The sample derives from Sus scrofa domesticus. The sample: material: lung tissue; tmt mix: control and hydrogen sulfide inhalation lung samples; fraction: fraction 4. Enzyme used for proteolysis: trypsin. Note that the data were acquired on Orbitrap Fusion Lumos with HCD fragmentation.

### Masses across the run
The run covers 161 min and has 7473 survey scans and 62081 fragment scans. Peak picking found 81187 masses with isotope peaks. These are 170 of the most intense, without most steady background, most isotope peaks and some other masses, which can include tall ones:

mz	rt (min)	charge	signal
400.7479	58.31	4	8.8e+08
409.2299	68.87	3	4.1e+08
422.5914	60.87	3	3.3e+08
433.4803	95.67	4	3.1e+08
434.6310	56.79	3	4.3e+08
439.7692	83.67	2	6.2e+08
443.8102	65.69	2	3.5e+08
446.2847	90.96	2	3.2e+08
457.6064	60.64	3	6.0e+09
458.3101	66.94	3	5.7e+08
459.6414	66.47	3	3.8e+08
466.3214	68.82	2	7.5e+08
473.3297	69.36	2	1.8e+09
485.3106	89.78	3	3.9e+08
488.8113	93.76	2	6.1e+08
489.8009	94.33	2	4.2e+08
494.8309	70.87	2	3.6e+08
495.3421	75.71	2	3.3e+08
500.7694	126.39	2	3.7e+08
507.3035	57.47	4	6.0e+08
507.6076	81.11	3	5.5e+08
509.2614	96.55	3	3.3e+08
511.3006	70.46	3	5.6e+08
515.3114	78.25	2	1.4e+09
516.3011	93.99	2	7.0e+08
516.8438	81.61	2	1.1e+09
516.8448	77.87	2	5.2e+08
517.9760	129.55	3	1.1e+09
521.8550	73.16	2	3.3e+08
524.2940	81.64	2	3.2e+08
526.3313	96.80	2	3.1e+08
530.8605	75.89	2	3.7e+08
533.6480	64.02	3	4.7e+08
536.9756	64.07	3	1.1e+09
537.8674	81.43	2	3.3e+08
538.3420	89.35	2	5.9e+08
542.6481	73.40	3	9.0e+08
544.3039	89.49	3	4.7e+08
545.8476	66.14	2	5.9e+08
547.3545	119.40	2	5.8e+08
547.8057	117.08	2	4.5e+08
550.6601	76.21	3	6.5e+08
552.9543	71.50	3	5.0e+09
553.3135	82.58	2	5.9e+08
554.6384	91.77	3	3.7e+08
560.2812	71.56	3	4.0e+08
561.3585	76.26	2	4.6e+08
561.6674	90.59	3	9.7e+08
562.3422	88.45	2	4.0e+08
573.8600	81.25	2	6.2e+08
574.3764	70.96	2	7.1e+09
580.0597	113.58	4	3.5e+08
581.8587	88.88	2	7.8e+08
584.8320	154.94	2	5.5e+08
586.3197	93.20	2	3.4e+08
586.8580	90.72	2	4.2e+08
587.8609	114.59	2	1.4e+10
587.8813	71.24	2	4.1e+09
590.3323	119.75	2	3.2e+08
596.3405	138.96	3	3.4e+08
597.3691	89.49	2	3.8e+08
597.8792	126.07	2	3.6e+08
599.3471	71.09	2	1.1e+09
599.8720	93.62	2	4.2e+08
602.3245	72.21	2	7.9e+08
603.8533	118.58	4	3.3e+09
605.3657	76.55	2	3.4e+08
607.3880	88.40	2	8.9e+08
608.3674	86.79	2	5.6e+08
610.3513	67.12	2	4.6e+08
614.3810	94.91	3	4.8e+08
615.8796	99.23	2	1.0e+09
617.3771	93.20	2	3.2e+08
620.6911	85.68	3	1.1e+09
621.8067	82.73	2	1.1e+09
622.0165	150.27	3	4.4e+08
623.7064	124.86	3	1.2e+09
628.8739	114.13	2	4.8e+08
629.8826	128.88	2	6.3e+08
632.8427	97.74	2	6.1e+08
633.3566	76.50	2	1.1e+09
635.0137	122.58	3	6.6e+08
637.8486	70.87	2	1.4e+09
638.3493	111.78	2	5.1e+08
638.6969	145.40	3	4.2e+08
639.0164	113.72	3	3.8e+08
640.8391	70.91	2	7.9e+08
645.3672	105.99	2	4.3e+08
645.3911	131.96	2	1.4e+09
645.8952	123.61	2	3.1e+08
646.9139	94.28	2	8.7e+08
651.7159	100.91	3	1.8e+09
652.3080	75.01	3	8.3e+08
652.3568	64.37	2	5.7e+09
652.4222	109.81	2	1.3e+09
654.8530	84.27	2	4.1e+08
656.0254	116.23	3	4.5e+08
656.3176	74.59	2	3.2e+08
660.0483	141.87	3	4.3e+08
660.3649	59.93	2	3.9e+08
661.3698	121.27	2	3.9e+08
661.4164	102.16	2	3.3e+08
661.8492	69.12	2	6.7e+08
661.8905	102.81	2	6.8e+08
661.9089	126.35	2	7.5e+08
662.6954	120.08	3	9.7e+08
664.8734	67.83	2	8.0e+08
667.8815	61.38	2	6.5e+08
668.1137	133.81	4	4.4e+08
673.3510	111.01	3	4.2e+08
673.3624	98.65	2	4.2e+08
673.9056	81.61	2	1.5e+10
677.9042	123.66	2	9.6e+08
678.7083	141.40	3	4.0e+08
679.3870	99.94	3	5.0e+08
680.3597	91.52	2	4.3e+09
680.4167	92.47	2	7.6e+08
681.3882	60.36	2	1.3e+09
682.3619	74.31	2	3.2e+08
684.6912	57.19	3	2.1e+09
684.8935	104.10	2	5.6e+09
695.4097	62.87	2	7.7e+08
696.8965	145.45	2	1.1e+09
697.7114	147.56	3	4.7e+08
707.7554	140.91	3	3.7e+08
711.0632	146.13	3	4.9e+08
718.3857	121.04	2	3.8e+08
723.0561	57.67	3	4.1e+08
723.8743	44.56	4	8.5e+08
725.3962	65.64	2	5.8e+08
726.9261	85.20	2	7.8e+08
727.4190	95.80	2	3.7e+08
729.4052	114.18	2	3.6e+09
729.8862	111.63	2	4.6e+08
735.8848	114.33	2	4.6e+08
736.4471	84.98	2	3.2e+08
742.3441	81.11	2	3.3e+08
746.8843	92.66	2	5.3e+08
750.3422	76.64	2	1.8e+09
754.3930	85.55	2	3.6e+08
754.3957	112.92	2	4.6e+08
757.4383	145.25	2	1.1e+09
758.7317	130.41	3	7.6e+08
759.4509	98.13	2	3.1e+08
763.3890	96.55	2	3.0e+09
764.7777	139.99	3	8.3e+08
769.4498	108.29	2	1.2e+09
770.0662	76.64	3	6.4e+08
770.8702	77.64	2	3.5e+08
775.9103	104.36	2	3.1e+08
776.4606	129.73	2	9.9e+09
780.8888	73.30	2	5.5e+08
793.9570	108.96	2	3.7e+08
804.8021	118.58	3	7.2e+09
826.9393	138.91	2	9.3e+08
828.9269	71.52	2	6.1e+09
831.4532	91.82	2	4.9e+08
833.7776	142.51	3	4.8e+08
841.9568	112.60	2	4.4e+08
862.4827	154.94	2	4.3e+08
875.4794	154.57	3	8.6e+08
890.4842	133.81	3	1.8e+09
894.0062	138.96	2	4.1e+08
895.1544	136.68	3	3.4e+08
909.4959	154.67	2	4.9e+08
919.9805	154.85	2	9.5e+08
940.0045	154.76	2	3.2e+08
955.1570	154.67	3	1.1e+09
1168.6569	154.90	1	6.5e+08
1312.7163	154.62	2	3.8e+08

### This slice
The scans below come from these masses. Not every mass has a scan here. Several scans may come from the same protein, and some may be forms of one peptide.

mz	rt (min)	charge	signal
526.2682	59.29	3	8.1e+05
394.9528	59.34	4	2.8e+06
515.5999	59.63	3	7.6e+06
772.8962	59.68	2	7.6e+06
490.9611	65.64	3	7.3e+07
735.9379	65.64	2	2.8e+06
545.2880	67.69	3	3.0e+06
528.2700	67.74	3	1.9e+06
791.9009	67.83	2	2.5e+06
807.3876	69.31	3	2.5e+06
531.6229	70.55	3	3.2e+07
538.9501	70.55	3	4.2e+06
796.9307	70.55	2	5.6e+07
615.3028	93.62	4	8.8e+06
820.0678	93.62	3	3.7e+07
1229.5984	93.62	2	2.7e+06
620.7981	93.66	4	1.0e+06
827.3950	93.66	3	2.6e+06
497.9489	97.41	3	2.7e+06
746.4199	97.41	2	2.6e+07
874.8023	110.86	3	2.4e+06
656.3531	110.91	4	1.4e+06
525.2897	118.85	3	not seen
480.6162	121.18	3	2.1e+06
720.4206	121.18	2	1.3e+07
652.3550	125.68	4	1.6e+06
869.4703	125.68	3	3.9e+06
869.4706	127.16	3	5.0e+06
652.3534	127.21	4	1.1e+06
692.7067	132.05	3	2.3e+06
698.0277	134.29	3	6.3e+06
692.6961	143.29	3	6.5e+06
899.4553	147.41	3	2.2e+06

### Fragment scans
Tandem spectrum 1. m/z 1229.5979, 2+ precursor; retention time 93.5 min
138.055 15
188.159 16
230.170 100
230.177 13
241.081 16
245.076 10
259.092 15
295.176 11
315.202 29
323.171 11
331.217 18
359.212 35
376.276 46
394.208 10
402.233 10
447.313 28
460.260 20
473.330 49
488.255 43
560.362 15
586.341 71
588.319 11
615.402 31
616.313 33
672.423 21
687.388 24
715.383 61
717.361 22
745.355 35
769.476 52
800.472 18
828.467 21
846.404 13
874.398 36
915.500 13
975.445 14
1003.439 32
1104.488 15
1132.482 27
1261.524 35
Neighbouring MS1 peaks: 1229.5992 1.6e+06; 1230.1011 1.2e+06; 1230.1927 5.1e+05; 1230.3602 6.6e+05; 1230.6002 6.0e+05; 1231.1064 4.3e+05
Interpretation: (tmt)-EEQEEEEEVEEAPGPAAK(tmt)
Probability correct: 0.99
Alternative assignments: nothing close
Fragment annotation: 230.170 (intact tag), 241.081 (int EE-H2O), 259.092 (int EE), 323.171 (int APGP), 331.217 (a1), 359.212 (b1), 376.276 (y1), 394.208 (int PGPAA), 447.313 (y2), 460.260 (a2), 488.255 (b2), 588.319 (a3), 615.402 (y4), 616.313 (b3), 672.423 (y5), 717.361 (a4), 745.355 (b4), 769.476 (y6), 846.404 (a5), 874.398 (b5), 975.445 (a6), 1003.439 (b6), 1104.488 (a7), 1132.482 (b7), 1261.524 (b8)

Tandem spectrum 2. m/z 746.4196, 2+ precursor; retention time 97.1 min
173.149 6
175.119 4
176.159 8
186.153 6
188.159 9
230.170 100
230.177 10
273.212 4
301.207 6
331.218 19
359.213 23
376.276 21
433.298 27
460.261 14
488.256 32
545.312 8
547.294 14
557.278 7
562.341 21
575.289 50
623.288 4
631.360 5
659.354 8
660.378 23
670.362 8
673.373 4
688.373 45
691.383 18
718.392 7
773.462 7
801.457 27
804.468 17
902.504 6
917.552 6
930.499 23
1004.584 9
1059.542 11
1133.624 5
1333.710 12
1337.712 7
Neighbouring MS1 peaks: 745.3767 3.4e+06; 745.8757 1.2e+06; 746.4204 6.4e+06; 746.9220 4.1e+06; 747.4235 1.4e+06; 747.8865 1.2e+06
Interpretation: (tmt)-EESLLEEGK(tmt)
Probability correct: 0.99
Alternative assignments: nothing close
Fragment annotation: 230.170 (intact tag), 331.218 (a1), 359.213 (b1), 376.276 (y1), 433.298 (y2), 460.261 (a2), 488.256 (b2), 545.312 (y3-NH3), 547.294 (a3), 557.278 (b3-H2O), 562.341 (y3), 575.289 (b3), 660.378 (a4), 670.362 (b4-H2O), 673.373 (y4-H2O), 688.373 (b4), 691.383 (y4), 773.462 (a5), 801.457 (b5), 804.468 (y5), 902.504 (a6), 917.552 (y6), 930.499 (b6), 1004.584 (y7), 1059.542 (b7), 1133.624 (y8)

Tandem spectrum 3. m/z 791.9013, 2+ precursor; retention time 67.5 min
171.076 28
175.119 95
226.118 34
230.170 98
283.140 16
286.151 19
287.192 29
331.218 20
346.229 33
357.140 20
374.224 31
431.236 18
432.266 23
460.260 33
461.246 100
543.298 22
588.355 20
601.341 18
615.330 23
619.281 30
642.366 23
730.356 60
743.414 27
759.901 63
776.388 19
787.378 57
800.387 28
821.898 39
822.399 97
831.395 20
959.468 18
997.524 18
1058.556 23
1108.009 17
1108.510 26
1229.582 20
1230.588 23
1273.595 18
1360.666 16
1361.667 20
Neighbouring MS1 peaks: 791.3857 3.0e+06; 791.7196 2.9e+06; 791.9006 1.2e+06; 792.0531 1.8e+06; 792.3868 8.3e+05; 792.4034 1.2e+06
Interpretation: (tmt)-TEM(ox)VTISDASQR
Probability correct: 0.90
Alternative assignments: nothing close
Fragment annotation: 175.119 (y1), 230.170 (intact tag), 286.151 (y2-NH3), 331.218 (b1), 432.266 (a2), 460.260 (b2), 461.246 (y4), 543.298 (b3-CH4SO), 642.366 (b4-CH4SO), 743.414 (b5-CH4SO), 759.901 (prec-CH4SO^2+), 776.388 (y7), 1058.556 (b8-CH4SO)

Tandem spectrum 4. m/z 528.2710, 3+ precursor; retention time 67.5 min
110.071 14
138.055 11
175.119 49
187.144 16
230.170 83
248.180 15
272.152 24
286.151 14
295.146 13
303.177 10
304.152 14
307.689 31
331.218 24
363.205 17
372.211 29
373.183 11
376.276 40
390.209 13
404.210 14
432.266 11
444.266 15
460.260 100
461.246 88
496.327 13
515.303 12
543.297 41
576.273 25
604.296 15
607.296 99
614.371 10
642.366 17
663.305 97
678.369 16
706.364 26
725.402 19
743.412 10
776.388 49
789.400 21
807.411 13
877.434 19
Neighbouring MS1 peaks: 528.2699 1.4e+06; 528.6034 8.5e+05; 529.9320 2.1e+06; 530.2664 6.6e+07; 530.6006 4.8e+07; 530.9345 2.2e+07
The same neutral mass as scan 3, at another charge and at about the same time. Recurring here: that scan's b1, b2, y1, y4 and y7.
Interpretation: (tmt)-TEM(ox)VTISDASQR
Probability correct: 0.99
Alternative assignments: nothing close
Fragment annotation: 175.119 (y1), 230.170 (intact tag), 286.151 (y2-NH3), 303.177 (y2), 331.218 (b1), 373.183 (y3-NH3), 390.209 (y3), 432.266 (a2), 460.260 (b2), 461.246 (y4), 543.297 (b3-CH4SO), 576.273 (y5), 607.296 (b3), 642.366 (b4-CH4SO), 663.305 (y6), 678.369 (a4), 706.364 (b4), 743.412 (b5-CH4SO), 776.388 (y7), 789.400 (b5-H2O), 807.411 (b5), 877.434 (y8)

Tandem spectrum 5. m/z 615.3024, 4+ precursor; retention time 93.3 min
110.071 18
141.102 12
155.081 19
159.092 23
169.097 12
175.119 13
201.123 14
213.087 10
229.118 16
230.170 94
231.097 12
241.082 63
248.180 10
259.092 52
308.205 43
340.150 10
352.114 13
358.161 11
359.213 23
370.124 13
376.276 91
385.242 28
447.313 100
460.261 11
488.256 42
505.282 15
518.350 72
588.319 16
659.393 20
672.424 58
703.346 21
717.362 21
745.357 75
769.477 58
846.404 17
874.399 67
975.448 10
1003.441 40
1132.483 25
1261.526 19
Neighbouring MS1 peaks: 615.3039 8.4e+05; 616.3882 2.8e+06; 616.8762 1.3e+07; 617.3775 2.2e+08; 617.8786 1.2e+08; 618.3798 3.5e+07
The same neutral mass as scan 1, in a different charge state and at about the same time. The peaks in common include scan 1's b5, b6, b7, b8, y1, y2, y5 and y6.
Interpretation: (tmt)-EEQEEEEEVEEAPGPAAK(tmt)
Probability correct: 0.99
Alternative assignments: nothing close
Fragment annotation: 141.102 (int AP-CO), 155.081 (int PG), 169.097 (int AP), 201.123 (int EV-CO), 229.118 (int EV), 230.170 (intact tag), 231.097 (int EE-CO), 241.082 (int EE-H2O), 259.092 (int EE), 308.205 (y4^2+), 340.150 (int EEV-H2O), 358.161 (int EEV), 359.213 (b1), 376.276 (y1), 385.242 (y6^2+), 447.313 (y2), 460.261 (a2), 488.256 (b2), 518.350 (y3), 588.319 (a3), 672.424 (y5), 717.362 (a4), 745.357 (b4), 769.477 (y6), 846.404 (a5), 874.399 (b5), 975.448 (a6), 1003.441 (b6), 1132.483 (b7), 1261.526 (b8)

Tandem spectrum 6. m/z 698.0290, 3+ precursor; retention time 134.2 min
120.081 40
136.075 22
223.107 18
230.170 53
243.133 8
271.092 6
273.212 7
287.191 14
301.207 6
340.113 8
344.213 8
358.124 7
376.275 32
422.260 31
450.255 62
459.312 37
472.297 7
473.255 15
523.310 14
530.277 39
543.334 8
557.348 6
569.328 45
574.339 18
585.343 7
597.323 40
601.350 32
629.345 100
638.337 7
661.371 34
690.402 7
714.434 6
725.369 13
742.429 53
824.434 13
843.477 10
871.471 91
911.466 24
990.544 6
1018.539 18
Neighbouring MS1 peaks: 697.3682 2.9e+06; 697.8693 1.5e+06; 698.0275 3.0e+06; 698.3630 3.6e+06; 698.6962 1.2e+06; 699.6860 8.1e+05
Interpretation: (tmt)-NEGVIEFVSYSDM(ox)K(tmt)
Probability correct: 0.99
Alternative assignments: nothing close
Fragment annotation: 120.081 (imm(F)), 136.075 (imm(Y)), 230.170 (intact tag), 243.133 (int IE), 344.213 (b1), 376.275 (y1), 459.312 (y2-CH4SO), 473.255 (b2), 523.310 (y2), 530.277 (b3), 574.339 (y3-CH4SO), 601.350 (a4), 629.345 (b4), 638.337 (y3), 661.371 (y4-CH4SO), 714.434 (a5), 725.369 (y4), 742.429 (b5), 824.434 (y5-CH4SO), 843.477 (a6), 871.471 (b6), 911.466 (y6-CH4SO), 990.544 (a7), 1018.539 (b7)

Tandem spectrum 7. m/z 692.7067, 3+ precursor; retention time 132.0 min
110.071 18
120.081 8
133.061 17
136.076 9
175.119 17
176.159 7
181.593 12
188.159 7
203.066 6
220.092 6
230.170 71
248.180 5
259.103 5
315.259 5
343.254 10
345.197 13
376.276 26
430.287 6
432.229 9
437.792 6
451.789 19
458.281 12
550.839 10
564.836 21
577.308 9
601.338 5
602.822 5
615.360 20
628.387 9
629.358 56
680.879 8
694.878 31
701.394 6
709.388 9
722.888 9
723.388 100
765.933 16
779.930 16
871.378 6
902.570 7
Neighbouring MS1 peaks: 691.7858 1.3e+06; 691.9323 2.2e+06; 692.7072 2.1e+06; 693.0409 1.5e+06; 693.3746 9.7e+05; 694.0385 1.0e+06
Interpretation: (tmt)-SDK(tmt)LPEEMGLLQGSN
Probability correct: 0.99
Alternative assignments: nothing close
Fragment annotation: 133.061 (y1), 203.066 (y2-NH3), 220.092 (y2), 230.170 (intact tag), 259.103 (y3-H2O), 432.229 (b2), 451.789 (b4^2+), 564.836 (b6^2+), 629.358 (b7^2+), 694.878 (b8^2+), 723.388 (b9^2+), 779.930 (b10^2+), 902.570 (b4)

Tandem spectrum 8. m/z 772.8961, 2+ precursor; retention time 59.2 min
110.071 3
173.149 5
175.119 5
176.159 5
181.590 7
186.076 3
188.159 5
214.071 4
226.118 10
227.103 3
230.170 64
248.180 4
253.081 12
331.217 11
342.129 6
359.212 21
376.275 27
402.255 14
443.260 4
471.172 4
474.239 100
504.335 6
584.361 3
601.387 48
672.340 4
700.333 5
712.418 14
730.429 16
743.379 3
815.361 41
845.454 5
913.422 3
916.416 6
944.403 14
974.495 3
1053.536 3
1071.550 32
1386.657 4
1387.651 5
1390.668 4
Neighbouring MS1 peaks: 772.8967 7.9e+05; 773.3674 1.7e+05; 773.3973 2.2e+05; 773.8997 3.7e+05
Interpretation: (tmt)-EDPEDEPQK(tmt)
Probability correct: 0.99
Alternative assignments: nothing close
Fragment annotation: 226.118 (int PQ), 227.103 (int PE), 230.170 (intact tag), 331.217 (a1), 342.129 (int DPE), 359.212 (b1), 376.275 (y1), 471.172 (int PEDE), 474.239 (b2), 504.335 (y2), 584.361 (y3-NH3), 601.387 (y3), 672.340 (a4), 700.333 (b4), 712.418 (y4-H2O), 730.429 (y4), 815.361 (b5), 845.454 (y5), 944.403 (b6), 974.495 (y6), 1053.536 (y7-H2O), 1071.550 (y7)

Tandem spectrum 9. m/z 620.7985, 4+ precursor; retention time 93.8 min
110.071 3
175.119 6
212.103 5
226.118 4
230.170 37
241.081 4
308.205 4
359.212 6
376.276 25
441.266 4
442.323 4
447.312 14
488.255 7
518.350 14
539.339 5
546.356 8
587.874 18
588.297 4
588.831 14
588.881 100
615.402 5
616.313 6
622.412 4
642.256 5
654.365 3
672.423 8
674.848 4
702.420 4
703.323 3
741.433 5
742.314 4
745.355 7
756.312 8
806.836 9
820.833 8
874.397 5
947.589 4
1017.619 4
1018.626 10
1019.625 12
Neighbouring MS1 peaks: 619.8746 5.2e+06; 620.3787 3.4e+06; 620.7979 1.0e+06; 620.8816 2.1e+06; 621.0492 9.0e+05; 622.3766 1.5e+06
Against scan 1, this peptide measures about 21.98 Da heavier. Recurring here: scan 1's b2, b3, b4, b5, y1, y2, y4 and y5.
Interpretation: (tmt)-EEQEEEEEVEEAPGPAAK(tmt) with a sodium ion in place of a proton (+21.982 Da); the site is not settled
Probability correct: 0.90
Alternative assignments: nothing close
Fragment annotation: 226.118 (int APG), 230.170 (intact tag), 308.205 (y4^2+), 359.212 (b1), 376.276 (y1), 447.312 (y2), 488.255 (b2), 518.350 (y3), 615.402 (y4), 616.313 (b3), 672.423 (y5), 674.848 (y11^2+), 745.355 (b4), 874.397 (b5)

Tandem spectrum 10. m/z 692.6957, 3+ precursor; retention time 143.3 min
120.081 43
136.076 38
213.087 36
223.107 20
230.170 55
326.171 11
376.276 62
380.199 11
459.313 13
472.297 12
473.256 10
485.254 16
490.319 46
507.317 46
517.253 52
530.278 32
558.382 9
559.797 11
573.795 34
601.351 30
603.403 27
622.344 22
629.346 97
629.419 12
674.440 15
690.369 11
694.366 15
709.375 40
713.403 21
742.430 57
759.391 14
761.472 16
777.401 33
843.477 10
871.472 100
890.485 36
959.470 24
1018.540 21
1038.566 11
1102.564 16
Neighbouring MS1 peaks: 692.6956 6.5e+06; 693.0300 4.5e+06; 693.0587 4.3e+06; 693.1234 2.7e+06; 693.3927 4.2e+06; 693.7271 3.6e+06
Relative to scan 6, this peptide measures about 16.00 Da lighter. Shared peaks include scan 6's b2, b3, b4, b5, b6, b7 and y1. Moved by the same mass: scan 6's y2 to 507.317, y3 to 622.344, y4 to 709.375.
Interpretation: (tmt)-NEGVIEFVSYSDMK(tmt)
Probability correct: 0.99
Alternative assignments: nothing close
Fragment annotation: 120.081 (imm(F)), 136.076 (imm(Y)), 230.170 (intact tag), 376.276 (y1), 473.256 (b2), 507.317 (y2), 530.278 (b3), 601.351 (a4), 622.344 (y3), 629.346 (b4), 709.375 (y4), 742.430 (b5), 843.477 (a6), 871.472 (b6), 959.470 (y6), 1018.540 (b7)
Likely also present: (tmt)-LEM(ox)ASLPDLTSAINK(tmt) [z=3] - 472.297 (b2), 490.319 (y2), 603.403 (y3), 674.440 (y4), 690.369 (b4), 761.472 (y5), 777.401 (b5), 890.485 (b6), 1102.564 (b8)

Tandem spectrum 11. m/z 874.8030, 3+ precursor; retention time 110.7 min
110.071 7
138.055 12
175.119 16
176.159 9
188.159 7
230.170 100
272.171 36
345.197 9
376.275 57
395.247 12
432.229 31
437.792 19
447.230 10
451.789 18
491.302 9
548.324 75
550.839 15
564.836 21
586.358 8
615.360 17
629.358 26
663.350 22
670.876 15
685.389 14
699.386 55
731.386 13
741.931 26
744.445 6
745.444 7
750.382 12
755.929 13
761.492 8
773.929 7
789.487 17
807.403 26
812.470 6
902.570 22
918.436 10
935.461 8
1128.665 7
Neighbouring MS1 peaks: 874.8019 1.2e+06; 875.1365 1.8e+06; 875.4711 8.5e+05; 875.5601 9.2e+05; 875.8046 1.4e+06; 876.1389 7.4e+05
Compared with scan 7, this peptide measures about 546.29 Da heavier. Recurring here: that scan's b2, b4, b4^2+, b6^2+ and b7^2+.
Interpretation: (tmt)-SDK(tmt)LPEEM(ox)GLLQGSN(deam)GDK(tmt)
Probability correct: 0.99
Alternative assignments: nothing close
Fragment annotation: 230.170 (intact tag), 376.275 (y1), 395.247 (b3^2+), 432.229 (b2), 451.789 (b4^2+), 491.302 (y2), 548.324 (y3), 564.836 (b6^2+), 629.358 (b7^2+), 663.350 (y4), 731.386 (b9^2+), 750.382 (y5), 761.492 (a3), 789.487 (b3), 807.403 (y6), 902.570 (b4), 918.436 (y7-NH3), 935.461 (y7), 1128.665 (b6)

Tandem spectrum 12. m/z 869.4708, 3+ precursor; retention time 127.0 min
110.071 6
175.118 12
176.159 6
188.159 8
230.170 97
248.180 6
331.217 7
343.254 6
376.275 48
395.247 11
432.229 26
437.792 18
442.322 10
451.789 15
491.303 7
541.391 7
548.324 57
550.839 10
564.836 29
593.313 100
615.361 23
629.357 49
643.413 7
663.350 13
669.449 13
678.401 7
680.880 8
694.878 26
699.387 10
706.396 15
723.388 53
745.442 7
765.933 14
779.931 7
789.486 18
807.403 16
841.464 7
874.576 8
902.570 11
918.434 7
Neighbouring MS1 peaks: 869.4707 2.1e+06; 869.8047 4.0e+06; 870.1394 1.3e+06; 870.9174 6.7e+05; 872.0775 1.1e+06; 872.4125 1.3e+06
Relative to scan 11, this peptide measures about 16.00 Da lighter. Shared peaks include that scan's b4^2+, b6^2+, b7^2+, y1, y2, y3, y4 and y6. Moved by the same mass, divided by the ion's charge: that scan's b9^2+ to 723.388.
Interpretation: (tmt)-SDK(tmt)LPEEMGLLQGSN(deam)GDK(tmt)
Probability correct: 0.99
Alternative assignments: nothing close
Fragment annotation: 230.170 (intact tag), 376.275 (y1), 395.247 (b3^2+), 432.229 (b2), 451.789 (b4^2+), 491.303 (y2), 548.324 (y3), 564.836 (b6^2+), 629.357 (b7^2+), 663.350 (y4), 694.878 (b8^2+), 723.388 (b9^2+), 779.931 (b10^2+), 789.486 (b3), 807.403 (y6), 874.576 (a4), 902.570 (b4), 918.434 (y7-NH3)

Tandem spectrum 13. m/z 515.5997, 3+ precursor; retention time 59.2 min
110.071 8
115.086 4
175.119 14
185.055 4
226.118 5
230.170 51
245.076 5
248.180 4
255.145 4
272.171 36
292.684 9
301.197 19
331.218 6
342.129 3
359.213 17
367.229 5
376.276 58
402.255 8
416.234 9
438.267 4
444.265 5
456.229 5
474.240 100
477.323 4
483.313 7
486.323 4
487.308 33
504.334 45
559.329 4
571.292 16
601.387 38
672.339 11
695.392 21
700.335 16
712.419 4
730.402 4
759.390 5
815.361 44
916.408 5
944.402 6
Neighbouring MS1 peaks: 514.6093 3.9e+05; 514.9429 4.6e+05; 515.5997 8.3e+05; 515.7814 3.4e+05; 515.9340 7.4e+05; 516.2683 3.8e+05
The same neutral mass as scan 8, at another charge and at about the same time. The peaks in common include scan 8's b1, b2, b4, b5, b6, y1, y2 and y3.
Interpretation: (tmt)-EDPEDEPQK(tmt)
Probability correct: 0.99
Alternative assignments: nothing close
Fragment annotation: 226.118 (int PQ), 230.170 (intact tag), 245.076 (int ED), 292.684 (y3-NH3^2+), 301.197 (y3^2+), 331.218 (a1), 342.129 (int DPE), 359.213 (b1), 376.276 (y1), 456.229 (b2-H2O), 474.240 (b2), 486.323 (y2-H2O), 487.308 (y2-NH3), 504.334 (y2), 571.292 (b3), 601.387 (y3), 672.339 (a4), 700.335 (b4), 712.419 (y4-H2O), 815.361 (b5), 916.408 (a6), 944.402 (b6)

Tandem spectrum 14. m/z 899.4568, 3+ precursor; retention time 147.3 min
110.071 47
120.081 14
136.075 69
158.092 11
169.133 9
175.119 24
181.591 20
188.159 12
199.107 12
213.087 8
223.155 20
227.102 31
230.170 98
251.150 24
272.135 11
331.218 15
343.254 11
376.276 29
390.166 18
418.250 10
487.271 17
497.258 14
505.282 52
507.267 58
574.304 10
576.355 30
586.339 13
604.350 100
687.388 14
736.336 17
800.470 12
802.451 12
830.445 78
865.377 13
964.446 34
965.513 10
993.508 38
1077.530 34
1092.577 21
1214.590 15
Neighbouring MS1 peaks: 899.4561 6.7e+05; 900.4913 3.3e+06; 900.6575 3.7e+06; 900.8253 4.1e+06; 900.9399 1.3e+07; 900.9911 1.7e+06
Interpretation: (tmt)-TSSVPEYVYNLHLVENDFAGGR
Probability correct: 0.99
Alternative assignments: nothing close
Fragment annotation: 110.071 (imm(H)), 120.081 (imm(F)), 136.075 (imm(Y)), 158.092 (y1-NH3), 175.119 (y1), 199.107 (int PE-CO), 223.155 (int LH-CO), 227.102 (int PE), 230.170 (intact tag), 251.150 (int LH), 272.135 (y3-NH3), 331.218 (b1), 390.166 (int PEY), 418.250 (b2), 487.271 (b3-H2O), 505.282 (b3), 507.267 (y5), 576.355 (a4), 586.339 (b4-H2O), 604.350 (b4), 736.336 (y7), 802.451 (a6), 830.445 (b6), 865.377 (y8), 964.446 (y9), 965.513 (a7), 993.508 (b7), 1077.530 (y10), 1092.577 (b8), 1214.590 (y11)

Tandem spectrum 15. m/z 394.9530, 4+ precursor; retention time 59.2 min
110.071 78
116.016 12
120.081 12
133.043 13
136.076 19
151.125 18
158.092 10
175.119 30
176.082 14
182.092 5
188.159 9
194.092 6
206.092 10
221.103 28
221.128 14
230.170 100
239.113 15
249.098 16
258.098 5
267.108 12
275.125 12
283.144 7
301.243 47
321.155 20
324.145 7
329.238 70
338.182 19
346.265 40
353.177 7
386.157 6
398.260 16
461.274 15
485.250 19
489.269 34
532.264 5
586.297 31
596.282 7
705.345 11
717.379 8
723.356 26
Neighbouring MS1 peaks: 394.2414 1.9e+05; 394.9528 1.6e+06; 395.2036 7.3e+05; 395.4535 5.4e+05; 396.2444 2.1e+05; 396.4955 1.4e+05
Interpretation: (tmt)-VC(cam)VEHHTFYR
Probability correct: 0.99
Alternative assignments: nothing close
Fragment annotation: 110.071 (imm(H)), 120.081 (imm(F)), 133.043 (imm(C(cam))), 136.076 (imm(Y)), 158.092 (y1-NH3), 175.119 (y1), 221.103 (int HT-H2O), 230.170 (intact tag), 239.113 (int HT), 249.098 (int EH-H2O), 267.108 (int EH), 275.125 (int HH), 301.243 (a1), 321.155 (y2-NH3), 329.238 (b1), 338.182 (y2), 353.177 (y5-H2O^2+), 461.274 (a2), 485.250 (y3), 489.269 (b2), 586.297 (y4), 705.345 (y5-H2O), 717.379 (b4), 723.356 (y5)

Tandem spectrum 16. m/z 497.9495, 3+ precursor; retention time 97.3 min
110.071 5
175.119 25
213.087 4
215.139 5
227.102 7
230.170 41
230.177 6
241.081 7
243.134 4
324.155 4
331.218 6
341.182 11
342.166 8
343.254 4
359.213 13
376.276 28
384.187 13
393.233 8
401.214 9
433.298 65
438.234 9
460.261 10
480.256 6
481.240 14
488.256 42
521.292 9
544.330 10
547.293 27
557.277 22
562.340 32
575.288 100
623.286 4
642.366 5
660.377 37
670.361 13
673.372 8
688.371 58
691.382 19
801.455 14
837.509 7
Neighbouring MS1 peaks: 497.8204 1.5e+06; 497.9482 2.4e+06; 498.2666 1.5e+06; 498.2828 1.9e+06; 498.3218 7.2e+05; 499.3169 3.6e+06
Same neutral mass as scan 2, at another charge and at about the same time. Shared peaks include scan 2's b2, b3, b4, b5, y1, y2, y3 and y4.
Interpretation: (tmt)-EESLLEEGK(tmt)
Probability correct: 0.99
Alternative assignments: nothing close
Fragment annotation: 215.139 (int LE-CO), 230.170 (intact tag), 243.134 (int LE), 331.218 (a1), 359.213 (b1), 376.276 (y1), 433.298 (y2), 460.261 (a2), 488.256 (b2), 544.330 (y3-H2O), 547.293 (a3), 557.277 (b3-H2O), 562.340 (y3), 575.288 (b3), 660.377 (a4), 670.361 (b4-H2O), 673.372 (y4-H2O), 688.371 (b4), 691.382 (y4), 801.455 (b5)

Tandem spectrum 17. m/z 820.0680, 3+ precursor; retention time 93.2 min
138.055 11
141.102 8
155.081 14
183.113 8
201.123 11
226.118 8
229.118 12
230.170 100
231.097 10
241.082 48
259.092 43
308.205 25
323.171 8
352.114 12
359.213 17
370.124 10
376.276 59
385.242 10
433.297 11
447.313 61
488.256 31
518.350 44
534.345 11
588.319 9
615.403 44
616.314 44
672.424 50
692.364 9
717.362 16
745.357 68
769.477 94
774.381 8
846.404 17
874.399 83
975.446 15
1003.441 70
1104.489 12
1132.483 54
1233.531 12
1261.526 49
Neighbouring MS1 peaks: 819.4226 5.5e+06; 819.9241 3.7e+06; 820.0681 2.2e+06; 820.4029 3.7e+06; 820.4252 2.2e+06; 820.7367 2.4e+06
The same neutral mass as scan 1, at another charge and at about the same time. Shared peaks include scan 1's b6, b7, b8, y1, y2, y4, y5 and y6.
Interpretation: (tmt)-EEQEEEEEVEEAPGPAAK(tmt)
Probability correct: 0.99
Alternative assignments: nothing close
Fragment annotation: 155.081 (int PG), 201.123 (int EV-CO), 226.118 (int APG), 229.118 (int EV), 230.170 (intact tag), 231.097 (int EE-CO), 241.082 (int EE-H2O), 259.092 (int EE), 308.205 (y4^2+), 323.171 (int APGP), 359.213 (b1), 376.276 (y1), 385.242 (y6^2+), 447.313 (y2), 488.256 (b2), 518.350 (y3), 588.319 (a3), 615.403 (y4), 616.314 (b3), 672.424 (y5), 717.362 (a4), 745.357 (b4), 769.477 (y6), 846.404 (a5), 874.399 (b5), 975.446 (a6), 1003.441 (b6), 1104.489 (a7), 1132.483 (b7), 1233.531 (a8), 1261.526 (b8)

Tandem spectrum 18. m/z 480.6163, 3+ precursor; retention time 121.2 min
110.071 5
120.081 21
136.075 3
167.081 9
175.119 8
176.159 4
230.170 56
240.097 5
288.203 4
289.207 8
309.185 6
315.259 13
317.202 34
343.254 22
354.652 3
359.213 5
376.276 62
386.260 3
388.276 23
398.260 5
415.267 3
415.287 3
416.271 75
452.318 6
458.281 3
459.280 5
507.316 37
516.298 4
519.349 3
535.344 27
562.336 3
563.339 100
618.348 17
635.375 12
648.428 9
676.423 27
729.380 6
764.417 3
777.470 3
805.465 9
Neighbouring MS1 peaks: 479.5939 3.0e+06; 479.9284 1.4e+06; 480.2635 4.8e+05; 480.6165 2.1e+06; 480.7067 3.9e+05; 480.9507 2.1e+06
Interpretation: (tmt)-SVFLEQMK(tmt)
Probability correct: 0.99
Alternative assignments: nothing close
Fragment annotation: 120.081 (imm(F)), 230.170 (intact tag), 289.207 (a1), 317.202 (b1), 376.276 (y1), 388.276 (a2), 398.260 (b2-H2O), 416.271 (b2), 507.316 (y2), 535.344 (a3), 563.339 (b3), 618.348 (y3-NH3), 635.375 (y3), 648.428 (a4), 676.423 (b4), 764.417 (y4), 777.470 (a5), 805.465 (b5)

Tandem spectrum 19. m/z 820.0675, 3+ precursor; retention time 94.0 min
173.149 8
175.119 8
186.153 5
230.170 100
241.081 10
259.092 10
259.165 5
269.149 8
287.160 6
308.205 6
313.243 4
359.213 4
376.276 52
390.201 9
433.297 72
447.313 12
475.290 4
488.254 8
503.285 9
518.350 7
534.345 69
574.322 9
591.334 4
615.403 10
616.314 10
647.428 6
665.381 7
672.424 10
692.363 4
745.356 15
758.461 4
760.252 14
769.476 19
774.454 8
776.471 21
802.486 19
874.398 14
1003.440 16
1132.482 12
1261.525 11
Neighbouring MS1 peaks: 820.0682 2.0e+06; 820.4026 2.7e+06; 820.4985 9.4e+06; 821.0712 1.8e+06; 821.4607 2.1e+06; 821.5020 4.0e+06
The same neutral mass as scan 5, in a different charge state. Shared peaks include scan 5's b7, b8, y1, y2, y3, y4^2+, y5 and y6.
Interpretation: (tmt)-EEQEEEEEVEEAPGPAAK(tmt)
Probability correct: 0.99
Alternative assignments: nothing close
Fragment annotation: 230.170 (intact tag), 308.205 (y4^2+), 359.213 (b1), 376.276 (y1), 447.313 (y2), 488.254 (b2), 518.350 (y3), 615.403 (y4), 616.314 (b3), 672.424 (y5), 745.356 (b4), 769.476 (y6), 874.398 (b5), 1003.440 (b6), 1132.482 (b7), 1261.525 (b8)

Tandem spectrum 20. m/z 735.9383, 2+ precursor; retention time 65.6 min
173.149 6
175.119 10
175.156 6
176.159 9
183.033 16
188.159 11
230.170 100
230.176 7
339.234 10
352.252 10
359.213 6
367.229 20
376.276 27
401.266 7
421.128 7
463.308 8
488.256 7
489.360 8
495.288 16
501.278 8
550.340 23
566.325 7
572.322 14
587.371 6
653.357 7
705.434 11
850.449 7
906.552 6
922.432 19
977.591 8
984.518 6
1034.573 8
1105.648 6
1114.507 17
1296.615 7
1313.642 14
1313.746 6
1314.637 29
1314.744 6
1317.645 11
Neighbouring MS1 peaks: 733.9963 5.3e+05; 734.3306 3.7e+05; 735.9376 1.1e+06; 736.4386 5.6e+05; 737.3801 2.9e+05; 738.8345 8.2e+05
Interpretation: (tmt)-HQASISELK(tmt)
Probability correct: 0.99
Alternative assignments: nothing close
Fragment annotation: 230.170 (intact tag), 339.234 (a1), 367.229 (b1), 376.276 (y1), 489.360 (y2), 495.288 (b2), 566.325 (b3), 653.357 (b4), 705.434 (y4)

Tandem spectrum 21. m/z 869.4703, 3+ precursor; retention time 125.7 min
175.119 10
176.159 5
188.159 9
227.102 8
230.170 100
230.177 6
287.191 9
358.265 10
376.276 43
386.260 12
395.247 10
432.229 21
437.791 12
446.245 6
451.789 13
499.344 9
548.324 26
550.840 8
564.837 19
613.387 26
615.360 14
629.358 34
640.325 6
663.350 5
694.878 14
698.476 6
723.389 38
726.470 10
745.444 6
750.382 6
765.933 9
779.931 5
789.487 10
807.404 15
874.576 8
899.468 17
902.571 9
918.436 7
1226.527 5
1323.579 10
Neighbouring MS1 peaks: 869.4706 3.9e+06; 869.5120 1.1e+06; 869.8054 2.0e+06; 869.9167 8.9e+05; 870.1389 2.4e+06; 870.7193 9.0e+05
Same precursor as scan 12. Shared peaks include scan 12's b7^2+, b8^2+, b9^2+, b10^2+, y1, y3, y4 and y6.
Interpretation: (tmt)-SDK(tmt)LPEEMGLLQGSN(deam)GDK(tmt)
Probability correct: 0.99
Alternative assignments: nothing close
Fragment annotation: 227.102 (int PE), 230.170 (intact tag), 358.265 (y1-H2O), 376.276 (y1), 395.247 (b3^2+), 432.229 (b2), 451.789 (b4^2+), 548.324 (y3), 564.837 (b6^2+), 629.358 (b7^2+), 663.350 (y4), 694.878 (b8^2+), 723.389 (b9^2+), 750.382 (y5), 779.931 (b10^2+), 789.487 (b3), 807.404 (y6), 874.576 (a4), 902.571 (b4), 918.436 (y7-NH3)

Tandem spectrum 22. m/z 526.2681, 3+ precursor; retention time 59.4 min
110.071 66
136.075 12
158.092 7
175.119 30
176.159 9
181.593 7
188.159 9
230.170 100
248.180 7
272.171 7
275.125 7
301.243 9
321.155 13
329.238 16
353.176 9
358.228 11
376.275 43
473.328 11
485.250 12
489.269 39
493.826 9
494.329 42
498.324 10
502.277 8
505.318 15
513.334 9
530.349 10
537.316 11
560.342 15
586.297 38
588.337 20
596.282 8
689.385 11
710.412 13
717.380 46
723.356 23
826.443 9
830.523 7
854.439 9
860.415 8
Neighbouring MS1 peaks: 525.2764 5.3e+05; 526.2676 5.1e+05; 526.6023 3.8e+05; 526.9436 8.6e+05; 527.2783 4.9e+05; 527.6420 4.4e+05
Same neutral mass as scan 15, in a different charge state and at about the same time. Recurring here: scan 15's b1, b2, b4, y1, y3, y4 and y5.
Interpretation: (tmt)-VC(cam)VEHHTFYR
Probability correct: 0.99
Alternative assignments: nothing close
Fragment annotation: 110.071 (imm(H)), 136.075 (imm(Y)), 158.092 (y1-NH3), 175.119 (y1), 230.170 (intact tag), 275.125 (int HH), 301.243 (a1), 321.155 (y2-NH3), 329.238 (b1), 353.176 (y5-H2O^2+), 485.250 (y3), 489.269 (b2), 560.342 (a3), 586.297 (y4), 588.337 (b3), 689.385 (a4), 717.380 (b4), 723.356 (y5), 826.443 (a5), 854.439 (b5), 860.415 (y6)

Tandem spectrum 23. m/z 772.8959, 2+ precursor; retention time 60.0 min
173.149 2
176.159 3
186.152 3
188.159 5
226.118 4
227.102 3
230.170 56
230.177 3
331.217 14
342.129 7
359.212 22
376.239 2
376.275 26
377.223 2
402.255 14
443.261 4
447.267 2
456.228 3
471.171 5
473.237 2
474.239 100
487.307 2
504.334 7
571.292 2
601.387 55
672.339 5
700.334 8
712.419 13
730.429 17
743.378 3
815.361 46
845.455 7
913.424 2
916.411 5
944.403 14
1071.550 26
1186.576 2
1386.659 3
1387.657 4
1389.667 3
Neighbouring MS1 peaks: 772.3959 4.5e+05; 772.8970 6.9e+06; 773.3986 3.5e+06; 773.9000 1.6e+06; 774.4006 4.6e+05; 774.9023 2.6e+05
Same neutral mass as scan 13, in a different charge state. The peaks in common include that scan's b2, b3, b4, b5, b6, y1, y2 and y3.
Interpretation: (tmt)-EDPEDEPQK(tmt)
Probability correct: 0.99
Alternative assignments: nothing close
Fragment annotation: 226.118 (int PQ), 227.102 (int PE), 230.170 (intact tag), 331.217 (a1), 342.129 (int DPE), 359.212 (b1), 376.275 (y1), 456.228 (b2-H2O), 471.171 (int PEDE), 474.239 (b2), 487.307 (y2-NH3), 504.334 (y2), 571.292 (b3), 601.387 (y3), 672.339 (a4), 700.334 (b4), 712.419 (y4-H2O), 730.429 (y4), 815.361 (b5), 845.455 (y5), 916.411 (a6), 944.403 (b6), 1071.550 (y7), 1186.576 (y8)

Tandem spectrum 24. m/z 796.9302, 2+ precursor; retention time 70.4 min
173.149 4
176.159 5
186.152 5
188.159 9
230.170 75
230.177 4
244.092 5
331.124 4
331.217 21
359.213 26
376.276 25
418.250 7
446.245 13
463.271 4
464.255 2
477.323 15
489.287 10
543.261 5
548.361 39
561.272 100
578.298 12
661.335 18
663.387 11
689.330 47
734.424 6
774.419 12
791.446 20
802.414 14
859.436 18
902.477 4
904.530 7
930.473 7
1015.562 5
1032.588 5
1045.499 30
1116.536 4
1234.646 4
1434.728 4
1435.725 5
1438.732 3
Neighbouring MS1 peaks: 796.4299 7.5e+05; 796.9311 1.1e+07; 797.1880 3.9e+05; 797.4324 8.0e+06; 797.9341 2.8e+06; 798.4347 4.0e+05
Interpretation: (tmt)-ESDQLGADATK(tmt)
Probability correct: 0.99
Alternative assignments: nothing close
Fragment annotation: 230.170 (intact tag), 244.092 (int DQ), 331.124 (int SDQ), 331.217 (a1), 359.213 (b1), 376.276 (y1), 418.250 (a2), 446.245 (b2), 477.323 (y2), 543.261 (b3-H2O), 548.361 (y3), 561.272 (b3), 661.335 (a4), 663.387 (y4), 689.330 (b4), 734.424 (y5), 774.419 (y6-NH3), 791.446 (y6), 802.414 (b5), 859.436 (b6), 902.477 (a7), 904.530 (y7), 930.473 (b7), 1015.562 (y8-NH3), 1032.588 (y8), 1045.499 (b8), 1116.536 (b9), 1234.646 (y10)

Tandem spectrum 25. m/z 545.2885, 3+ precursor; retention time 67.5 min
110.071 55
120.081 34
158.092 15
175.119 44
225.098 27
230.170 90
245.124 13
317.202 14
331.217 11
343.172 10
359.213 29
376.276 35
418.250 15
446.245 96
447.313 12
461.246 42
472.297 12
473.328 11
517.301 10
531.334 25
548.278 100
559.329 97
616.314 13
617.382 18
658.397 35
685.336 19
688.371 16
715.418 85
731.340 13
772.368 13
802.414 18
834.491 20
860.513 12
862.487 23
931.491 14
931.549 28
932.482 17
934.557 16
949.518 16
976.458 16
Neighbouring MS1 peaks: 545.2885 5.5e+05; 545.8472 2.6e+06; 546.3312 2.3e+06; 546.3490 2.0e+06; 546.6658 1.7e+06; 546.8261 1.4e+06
Interpretation: (tmt)-SEIVGFSHSGAASR
Probability correct: 0.99
Alternative assignments: nothing close
Fragment annotation: 110.071 (imm(H)), 120.081 (imm(F)), 158.092 (y1-NH3), 175.119 (y1), 225.098 (int SH), 230.170 (intact tag), 245.124 (y2-NH3), 317.202 (b1), 343.172 (y7^2+), 418.250 (a2), 446.245 (b2), 461.246 (y5), 531.334 (a3), 548.278 (y6), 559.329 (b3), 658.397 (b4), 685.336 (y7), 715.418 (b5), 772.368 (y8), 834.491 (a6), 862.487 (b6), 949.518 (b7), 976.458 (y10)

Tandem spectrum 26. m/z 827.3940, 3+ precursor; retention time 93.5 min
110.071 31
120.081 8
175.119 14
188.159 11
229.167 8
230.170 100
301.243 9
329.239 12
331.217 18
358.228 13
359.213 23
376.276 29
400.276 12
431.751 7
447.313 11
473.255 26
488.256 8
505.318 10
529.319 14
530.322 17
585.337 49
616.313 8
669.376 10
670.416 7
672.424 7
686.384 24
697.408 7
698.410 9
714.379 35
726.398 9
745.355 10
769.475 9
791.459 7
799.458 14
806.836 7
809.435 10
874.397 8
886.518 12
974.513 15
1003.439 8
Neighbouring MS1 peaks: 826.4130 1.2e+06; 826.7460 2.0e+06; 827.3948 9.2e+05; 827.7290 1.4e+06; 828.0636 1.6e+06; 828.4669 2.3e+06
Same neutral mass as scan 9, at another charge and at about the same time. Recurring here: that scan's b1, b2, b3, b4, b5, y1, y2 and y5.
Interpretation: (tmt)-EEQEEEEEVEEAPGPAAK(tmt) with a sodium ion in place of a proton (+21.982 Da); the site is not settled
Probability correct: 0.90
Alternative assignments: nothing close
Fragment annotation: 230.170 (intact tag), 331.217 (a1), 359.213 (b1), 376.276 (y1), 447.313 (y2), 488.256 (b2), 616.313 (b3), 672.424 (y5), 745.355 (b4), 769.475 (y6), 874.397 (b5), 974.513 (y8-NH3), 1003.439 (b6)

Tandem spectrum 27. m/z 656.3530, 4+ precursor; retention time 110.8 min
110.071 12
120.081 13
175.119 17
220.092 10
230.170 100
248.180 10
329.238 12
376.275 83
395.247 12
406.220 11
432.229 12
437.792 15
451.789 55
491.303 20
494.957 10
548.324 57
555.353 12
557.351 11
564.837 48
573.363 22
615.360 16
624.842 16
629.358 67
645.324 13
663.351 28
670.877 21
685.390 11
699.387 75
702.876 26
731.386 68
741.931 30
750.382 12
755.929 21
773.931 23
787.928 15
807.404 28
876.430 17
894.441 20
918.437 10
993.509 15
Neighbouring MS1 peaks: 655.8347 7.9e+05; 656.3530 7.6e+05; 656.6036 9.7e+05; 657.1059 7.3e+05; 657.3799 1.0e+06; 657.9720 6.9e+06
Same neutral mass as scan 11, in a different charge state and at about the same time. The peaks in common include that scan's b7^2+, b9^2+, y1, y2, y3, y4, y5 and y6.
Interpretation: (tmt)-SDK(tmt)LPEEM(ox)GLLQGSN(deam)GDK(tmt)
Probability correct: 0.99
Alternative assignments: nothing close
Fragment annotation: 230.170 (intact tag), 376.275 (y1), 395.247 (b3^2+), 432.229 (b2), 451.789 (b4^2+), 491.303 (y2), 548.324 (y3), 564.837 (b6^2+), 629.358 (b7^2+), 663.351 (y4), 702.876 (b8^2+), 731.386 (b9^2+), 750.382 (y5), 787.928 (b10^2+), 807.404 (y6), 918.437 (y7-NH3)

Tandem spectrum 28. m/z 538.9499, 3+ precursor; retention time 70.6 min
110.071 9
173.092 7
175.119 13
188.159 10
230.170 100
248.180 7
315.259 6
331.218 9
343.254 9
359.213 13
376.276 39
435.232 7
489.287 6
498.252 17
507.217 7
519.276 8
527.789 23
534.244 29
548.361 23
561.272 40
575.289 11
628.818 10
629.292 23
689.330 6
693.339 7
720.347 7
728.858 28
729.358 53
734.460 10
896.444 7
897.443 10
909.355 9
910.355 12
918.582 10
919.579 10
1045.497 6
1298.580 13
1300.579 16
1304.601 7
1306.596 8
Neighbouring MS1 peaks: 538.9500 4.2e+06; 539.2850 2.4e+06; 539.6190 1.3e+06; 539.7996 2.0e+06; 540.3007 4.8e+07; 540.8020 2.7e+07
Against scan 24, the neutral mass is about 21.98 Da heavier. Shared peaks include that scan's b1, b3, b4, y1 and y3.
Interpretation: (tmt)-ESDQLGADATK(tmt) with a sodium ion in place of a proton (+21.982 Da); the site is not settled
Probability correct: 0.90
Alternative assignments: nothing close
Fragment annotation: 230.170 (intact tag), 331.218 (a1), 359.213 (b1), 376.276 (y1), 519.276 (y8-NH3^2+), 527.789 (y8^2+), 548.361 (y3), 561.272 (b3), 628.818 (y10^2+), 689.330 (b4)

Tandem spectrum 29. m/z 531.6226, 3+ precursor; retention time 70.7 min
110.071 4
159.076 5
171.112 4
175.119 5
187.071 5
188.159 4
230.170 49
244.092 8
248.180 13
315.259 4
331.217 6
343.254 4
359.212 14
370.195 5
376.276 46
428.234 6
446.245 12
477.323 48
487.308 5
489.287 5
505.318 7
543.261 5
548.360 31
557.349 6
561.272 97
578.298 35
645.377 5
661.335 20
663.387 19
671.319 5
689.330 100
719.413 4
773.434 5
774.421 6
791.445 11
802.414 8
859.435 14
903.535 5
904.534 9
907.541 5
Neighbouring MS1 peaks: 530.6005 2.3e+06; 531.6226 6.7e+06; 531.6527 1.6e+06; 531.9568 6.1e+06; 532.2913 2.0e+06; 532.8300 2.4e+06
The same neutral mass as scan 24, at another charge and at about the same time. Shared peaks include scan 24's b5, b6, y1, y2, y3, y4, y6 and y7.
Interpretation: (tmt)-ESDQLGADATK(tmt)
Probability correct: 0.99
Alternative assignments: nothing close
Fragment annotation: 159.076 (int AD-CO), 171.112 (int LG), 187.071 (int AD), 230.170 (intact tag), 244.092 (int DQ), 331.217 (a1), 359.212 (b1), 376.276 (y1), 428.234 (b2-H2O), 446.245 (b2), 477.323 (y2), 543.261 (b3-H2O), 548.360 (y3), 561.272 (b3), 645.377 (y4-H2O), 661.335 (a4), 663.387 (y4), 671.319 (b4-H2O), 689.330 (b4), 773.434 (y6-H2O), 774.421 (y6-NH3), 791.445 (y6), 802.414 (b5), 859.435 (b6), 904.534 (y7)

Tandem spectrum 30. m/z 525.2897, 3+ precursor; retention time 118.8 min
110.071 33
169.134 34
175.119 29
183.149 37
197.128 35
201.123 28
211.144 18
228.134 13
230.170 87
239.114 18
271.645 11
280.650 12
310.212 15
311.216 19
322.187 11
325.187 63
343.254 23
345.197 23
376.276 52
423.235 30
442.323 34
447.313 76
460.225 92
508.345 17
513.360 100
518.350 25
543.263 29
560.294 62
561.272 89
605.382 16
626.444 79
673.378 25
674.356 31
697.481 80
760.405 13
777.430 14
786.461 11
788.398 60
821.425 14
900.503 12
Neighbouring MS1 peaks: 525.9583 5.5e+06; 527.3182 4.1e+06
Interpretation: (tmt)-DN(deam)TINLIHTFR
Probability correct: 0.99
Alternative assignments: nothing close
Fragment annotation: 110.071 (imm(H)), 175.119 (y1), 230.170 (intact tag), 271.645 (y4-H2O^2+), 280.650 (y4^2+), 322.187 (y2), 345.197 (b1), 423.235 (y3), 460.225 (b2), 543.263 (b3-H2O), 560.294 (y4), 561.272 (b3), 673.378 (y5), 674.356 (b4), 760.405 (a5), 786.461 (y6), 788.398 (b5), 900.503 (y7)

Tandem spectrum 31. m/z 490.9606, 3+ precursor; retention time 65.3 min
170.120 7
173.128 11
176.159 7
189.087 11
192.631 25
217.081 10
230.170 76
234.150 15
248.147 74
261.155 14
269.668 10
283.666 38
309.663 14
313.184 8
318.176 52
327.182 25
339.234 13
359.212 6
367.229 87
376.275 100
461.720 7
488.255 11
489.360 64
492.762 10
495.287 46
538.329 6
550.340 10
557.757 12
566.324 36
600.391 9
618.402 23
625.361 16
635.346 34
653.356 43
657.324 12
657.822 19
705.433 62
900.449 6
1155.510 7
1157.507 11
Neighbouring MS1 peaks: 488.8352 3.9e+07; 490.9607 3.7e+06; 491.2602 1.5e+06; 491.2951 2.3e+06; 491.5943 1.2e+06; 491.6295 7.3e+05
The same neutral mass as scan 20, at another charge and at about the same time. The peaks in common include scan 20's b1, b2, b3, b4, y1, y2 and y4.
Interpretation: (tmt)-HQASISELK(tmt)
Probability correct: 0.99
Alternative assignments: nothing close
Fragment annotation: 189.087 (int SE-CO), 217.081 (int SE), 230.170 (intact tag), 248.147 (b2^2+), 283.666 (b3^2+), 318.176 (b4-H2O^2+), 327.182 (b4^2+), 339.234 (a1), 367.229 (b1), 376.275 (y1), 489.360 (y2), 495.287 (b2), 538.329 (a3), 566.324 (b3), 600.391 (y3-H2O), 618.402 (y3), 625.361 (a4), 635.346 (b4-H2O), 653.356 (b4), 705.433 (y4)

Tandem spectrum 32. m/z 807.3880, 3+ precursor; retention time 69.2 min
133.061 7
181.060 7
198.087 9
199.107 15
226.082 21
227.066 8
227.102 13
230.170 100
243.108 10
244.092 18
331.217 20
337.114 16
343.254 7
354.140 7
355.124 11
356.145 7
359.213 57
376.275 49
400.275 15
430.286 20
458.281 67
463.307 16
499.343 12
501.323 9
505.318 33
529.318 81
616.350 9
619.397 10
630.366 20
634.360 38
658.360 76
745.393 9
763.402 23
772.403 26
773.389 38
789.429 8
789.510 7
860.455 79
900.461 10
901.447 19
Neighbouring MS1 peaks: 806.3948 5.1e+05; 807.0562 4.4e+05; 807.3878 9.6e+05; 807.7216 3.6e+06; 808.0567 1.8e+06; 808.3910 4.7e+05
Interpretation: (tmt)-EVAEN(deam)QQNQSSDPEEEK(tmt)
Probability correct: 0.60
Alternative assignments: (tmt)-EVAENQQN(deam)QSSDPEEEK(tmt) - 0.35
Fragment annotation for the first candidate: 199.107 (int PE-CO), 227.102 (int PE), 230.170 (intact tag), 243.108 (int QN), 244.092 (int N(deam)Q), 331.217 (a1), 356.145 (int PEE), 359.213 (b1), 376.275 (y1), 430.286 (a2), 458.281 (b2), 501.323 (a3), 505.318 (y2), 529.318 (b3), 616.350 (y3-H2O), 630.366 (a4), 634.360 (y3), 658.360 (b4), 745.393 (y4-H2O), 763.402 (y4), 773.389 (b5), 860.455 (y5), 901.447 (b6)

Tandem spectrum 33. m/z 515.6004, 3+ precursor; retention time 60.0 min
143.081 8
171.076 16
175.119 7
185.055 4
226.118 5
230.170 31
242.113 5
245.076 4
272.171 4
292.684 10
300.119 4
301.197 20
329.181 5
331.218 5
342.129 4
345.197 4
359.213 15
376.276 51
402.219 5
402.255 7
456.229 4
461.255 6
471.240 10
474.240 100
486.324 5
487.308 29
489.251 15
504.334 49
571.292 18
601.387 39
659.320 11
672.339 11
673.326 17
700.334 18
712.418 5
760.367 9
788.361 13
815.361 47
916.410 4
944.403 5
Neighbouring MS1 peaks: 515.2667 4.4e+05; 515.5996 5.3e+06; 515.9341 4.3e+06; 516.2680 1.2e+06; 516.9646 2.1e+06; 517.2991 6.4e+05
Same neutral mass as scan 8, in a different charge state. Shared peaks include scan 8's b1, b2, b4, b5, b6, y1, y2 and y3.
Interpretation: (tmt)-EDPEDEPQK(tmt)
Probability correct: 0.99
Alternative assignments: nothing close
Fragment annotation: 226.118 (int PQ), 230.170 (intact tag), 245.076 (int ED), 292.684 (y3-NH3^2+), 301.197 (y3^2+), 331.218 (a1), 342.129 (int DPE), 359.213 (b1), 376.276 (y1), 456.229 (b2-H2O), 474.240 (b2), 486.324 (y2-H2O), 487.308 (y2-NH3), 504.334 (y2), 571.292 (b3), 601.387 (y3), 672.339 (a4), 700.334 (b4), 712.418 (y4-H2O), 815.361 (b5), 916.410 (a6), 944.403 (b6)

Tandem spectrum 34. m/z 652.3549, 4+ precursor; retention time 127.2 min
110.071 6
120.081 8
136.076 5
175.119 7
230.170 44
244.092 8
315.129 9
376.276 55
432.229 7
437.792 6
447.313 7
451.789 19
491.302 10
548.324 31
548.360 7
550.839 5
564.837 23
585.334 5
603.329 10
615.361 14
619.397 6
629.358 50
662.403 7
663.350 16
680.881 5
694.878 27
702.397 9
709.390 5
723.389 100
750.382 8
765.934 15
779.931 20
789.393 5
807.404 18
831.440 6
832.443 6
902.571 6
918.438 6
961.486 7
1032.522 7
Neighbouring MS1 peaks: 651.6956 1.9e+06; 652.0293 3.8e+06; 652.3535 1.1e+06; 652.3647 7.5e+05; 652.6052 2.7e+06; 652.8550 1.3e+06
Same neutral mass as scan 12, in a different charge state and at about the same time. Recurring here: scan 12's b8^2+, b9^2+, b10^2+, y1, y2, y3, y4 and y6.
Interpretation: (tmt)-SDK(tmt)LPEEMGLLQGSN(deam)GDK(tmt)
Probability correct: 0.99
Alternative assignments: nothing close
Fragment annotation: 230.170 (intact tag), 376.276 (y1), 432.229 (b2), 451.789 (b4^2+), 491.302 (y2), 548.324 (y3), 564.837 (b6^2+), 629.358 (b7^2+), 663.350 (y4), 694.878 (b8^2+), 723.389 (b9^2+), 750.382 (y5), 779.931 (b10^2+), 789.393 (y6-H2O), 807.404 (y6), 902.571 (b4), 918.438 (y7-NH3)

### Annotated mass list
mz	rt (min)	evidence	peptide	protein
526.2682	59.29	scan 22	(tmt)-VC(cam)VEHHTFYR	Protein 4.1 (A0A480KJU3)
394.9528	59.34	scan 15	(tmt)-VC(cam)VEHHTFYR	Protein 4.1 (A0A480KJU3)
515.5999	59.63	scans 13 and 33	(tmt)-EDPEDEPQK(tmt)	Protein 4.1 (A0A480KJU3)
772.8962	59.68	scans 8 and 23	(tmt)-EDPEDEPQK(tmt)	Protein 4.1 (A0A480KJU3)
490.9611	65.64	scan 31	(tmt)-HQASISELK(tmt)	Protein 4.1 (A0A480KJU3)
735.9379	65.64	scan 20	(tmt)-HQASISELK(tmt)	Protein 4.1 (A0A480KJU3)
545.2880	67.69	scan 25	(tmt)-SEIVGFSHSGAASR	Plakophilin-2 (A0A8D1HQF3)
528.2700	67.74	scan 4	(tmt)-TEM(ox)VTISDASQR	Protein 4.1 (A0A480KJU3)
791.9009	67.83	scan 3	(tmt)-TEM(ox)VTISDASQR	Protein 4.1 (A0A480KJU3)
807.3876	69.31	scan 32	(tmt)-EVAEN(deam)QQNQSSDPEEEK(tmt) (site uncertain)	Protein 4.1 (A0A480KJU3)
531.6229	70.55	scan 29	(tmt)-ESDQLGADATK(tmt)	Protein 4.1 (A0A480KJU3)
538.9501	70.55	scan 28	(tmt)-ESDQLGADATK(tmt) with a sodium ion in place of a proton (+21.982 Da) (unlocalised)	Protein 4.1 (A0A480KJU3)
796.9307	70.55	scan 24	(tmt)-ESDQLGADATK(tmt)	Protein 4.1 (A0A480KJU3)
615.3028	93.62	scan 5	(tmt)-EEQEEEEEVEEAPGPAAK(tmt)	Protein 4.1 (A0A480KJU3)
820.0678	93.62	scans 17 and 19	(tmt)-EEQEEEEEVEEAPGPAAK(tmt)	Protein 4.1 (A0A480KJU3)
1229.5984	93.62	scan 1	(tmt)-EEQEEEEEVEEAPGPAAK(tmt)	Protein 4.1 (A0A480KJU3)
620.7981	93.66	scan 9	(tmt)-EEQEEEEEVEEAPGPAAK(tmt) plus a sodium ion in place of a proton (+21.982 Da), site not determined	Protein 4.1 (A0A480KJU3)
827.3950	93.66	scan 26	(tmt)-EEQEEEEEVEEAPGPAAK(tmt), carrying a sodium ion in place of a proton (+21.982 Da) at an undetermined site	Protein 4.1 (A0A480KJU3)
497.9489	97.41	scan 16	(tmt)-EESLLEEGK(tmt)	Protein 4.1 (A0A480KJU3)
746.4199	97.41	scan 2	(tmt)-EESLLEEGK(tmt)	Protein 4.1 (A0A480KJU3)
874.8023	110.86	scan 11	(tmt)-SDK(tmt)LPEEM(ox)GLLQGSN(deam)GDK(tmt)	Cell surface glycoprotein MUC18 (A0A8D1FWI8)
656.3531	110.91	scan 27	(tmt)-SDK(tmt)LPEEM(ox)GLLQGSN(deam)GDK(tmt)	Cell surface glycoprotein MUC18 (A0A8D1FWI8)
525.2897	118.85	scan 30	(tmt)-DN(deam)TINLIHTFR	ARPC2
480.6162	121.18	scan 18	(tmt)-SVFLEQMK(tmt)	BZW1
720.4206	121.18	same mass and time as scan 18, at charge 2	(tmt)-SVFLEQMK(tmt)	BZW1
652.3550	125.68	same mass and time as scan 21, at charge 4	(tmt)-SDK(tmt)LPEEMGLLQGSN(deam)GDK(tmt)	Cell surface glycoprotein MUC18 (A0A8D1FWI8)
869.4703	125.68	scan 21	(tmt)-SDK(tmt)LPEEMGLLQGSN(deam)GDK(tmt)	Cell surface glycoprotein MUC18 (A0A8D1FWI8)
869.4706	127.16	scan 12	(tmt)-SDK(tmt)LPEEMGLLQGSN(deam)GDK(tmt)	Cell surface glycoprotein MUC18 (A0A8D1FWI8)
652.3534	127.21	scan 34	(tmt)-SDK(tmt)LPEEMGLLQGSN(deam)GDK(tmt)	Cell surface glycoprotein MUC18 (A0A8D1FWI8)
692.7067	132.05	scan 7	(tmt)-SDK(tmt)LPEEMGLLQGSN	Cell surface glycoprotein MUC18 (A0A8D1FWI8)
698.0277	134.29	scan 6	(tmt)-NEGVIEFVSYSDM(ox)K(tmt)	MECR
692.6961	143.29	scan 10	(tmt)-NEGVIEFVSYSDMK(tmt)	MECR
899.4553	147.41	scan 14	(tmt)-TSSVPEYVYNLHLVENDFAGGR	Plakophilin-2 (A0A8D1HQF3)

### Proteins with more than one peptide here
- Scans 1, 2, 3, 4, 5, 8, 9, 13, 15, 16, 17, 19, 20, 22, 23, 24, 26, 28, 29, 31, 32 and 33: 8 peptides of Protein 4.1 (A0A480KJU3). These scans cover residues 14-24, 29-45, 115-123, 480-489, 616-624, 792-809, 862-870 and 897-908 of its 1026 residues.
- Scans 7, 11, 12, 21, 27 and 34: 2 peptides of Cell surface glycoprotein MUC18 (A0A8D1FWI8). These scans cover residues 606-623 of its 638 residues.
- Scans 14 and 25: 2 peptides of Plakophilin-2 (A0A8D1HQF3). These scans cover residues 80-101 and 197-210 of its 837 residues.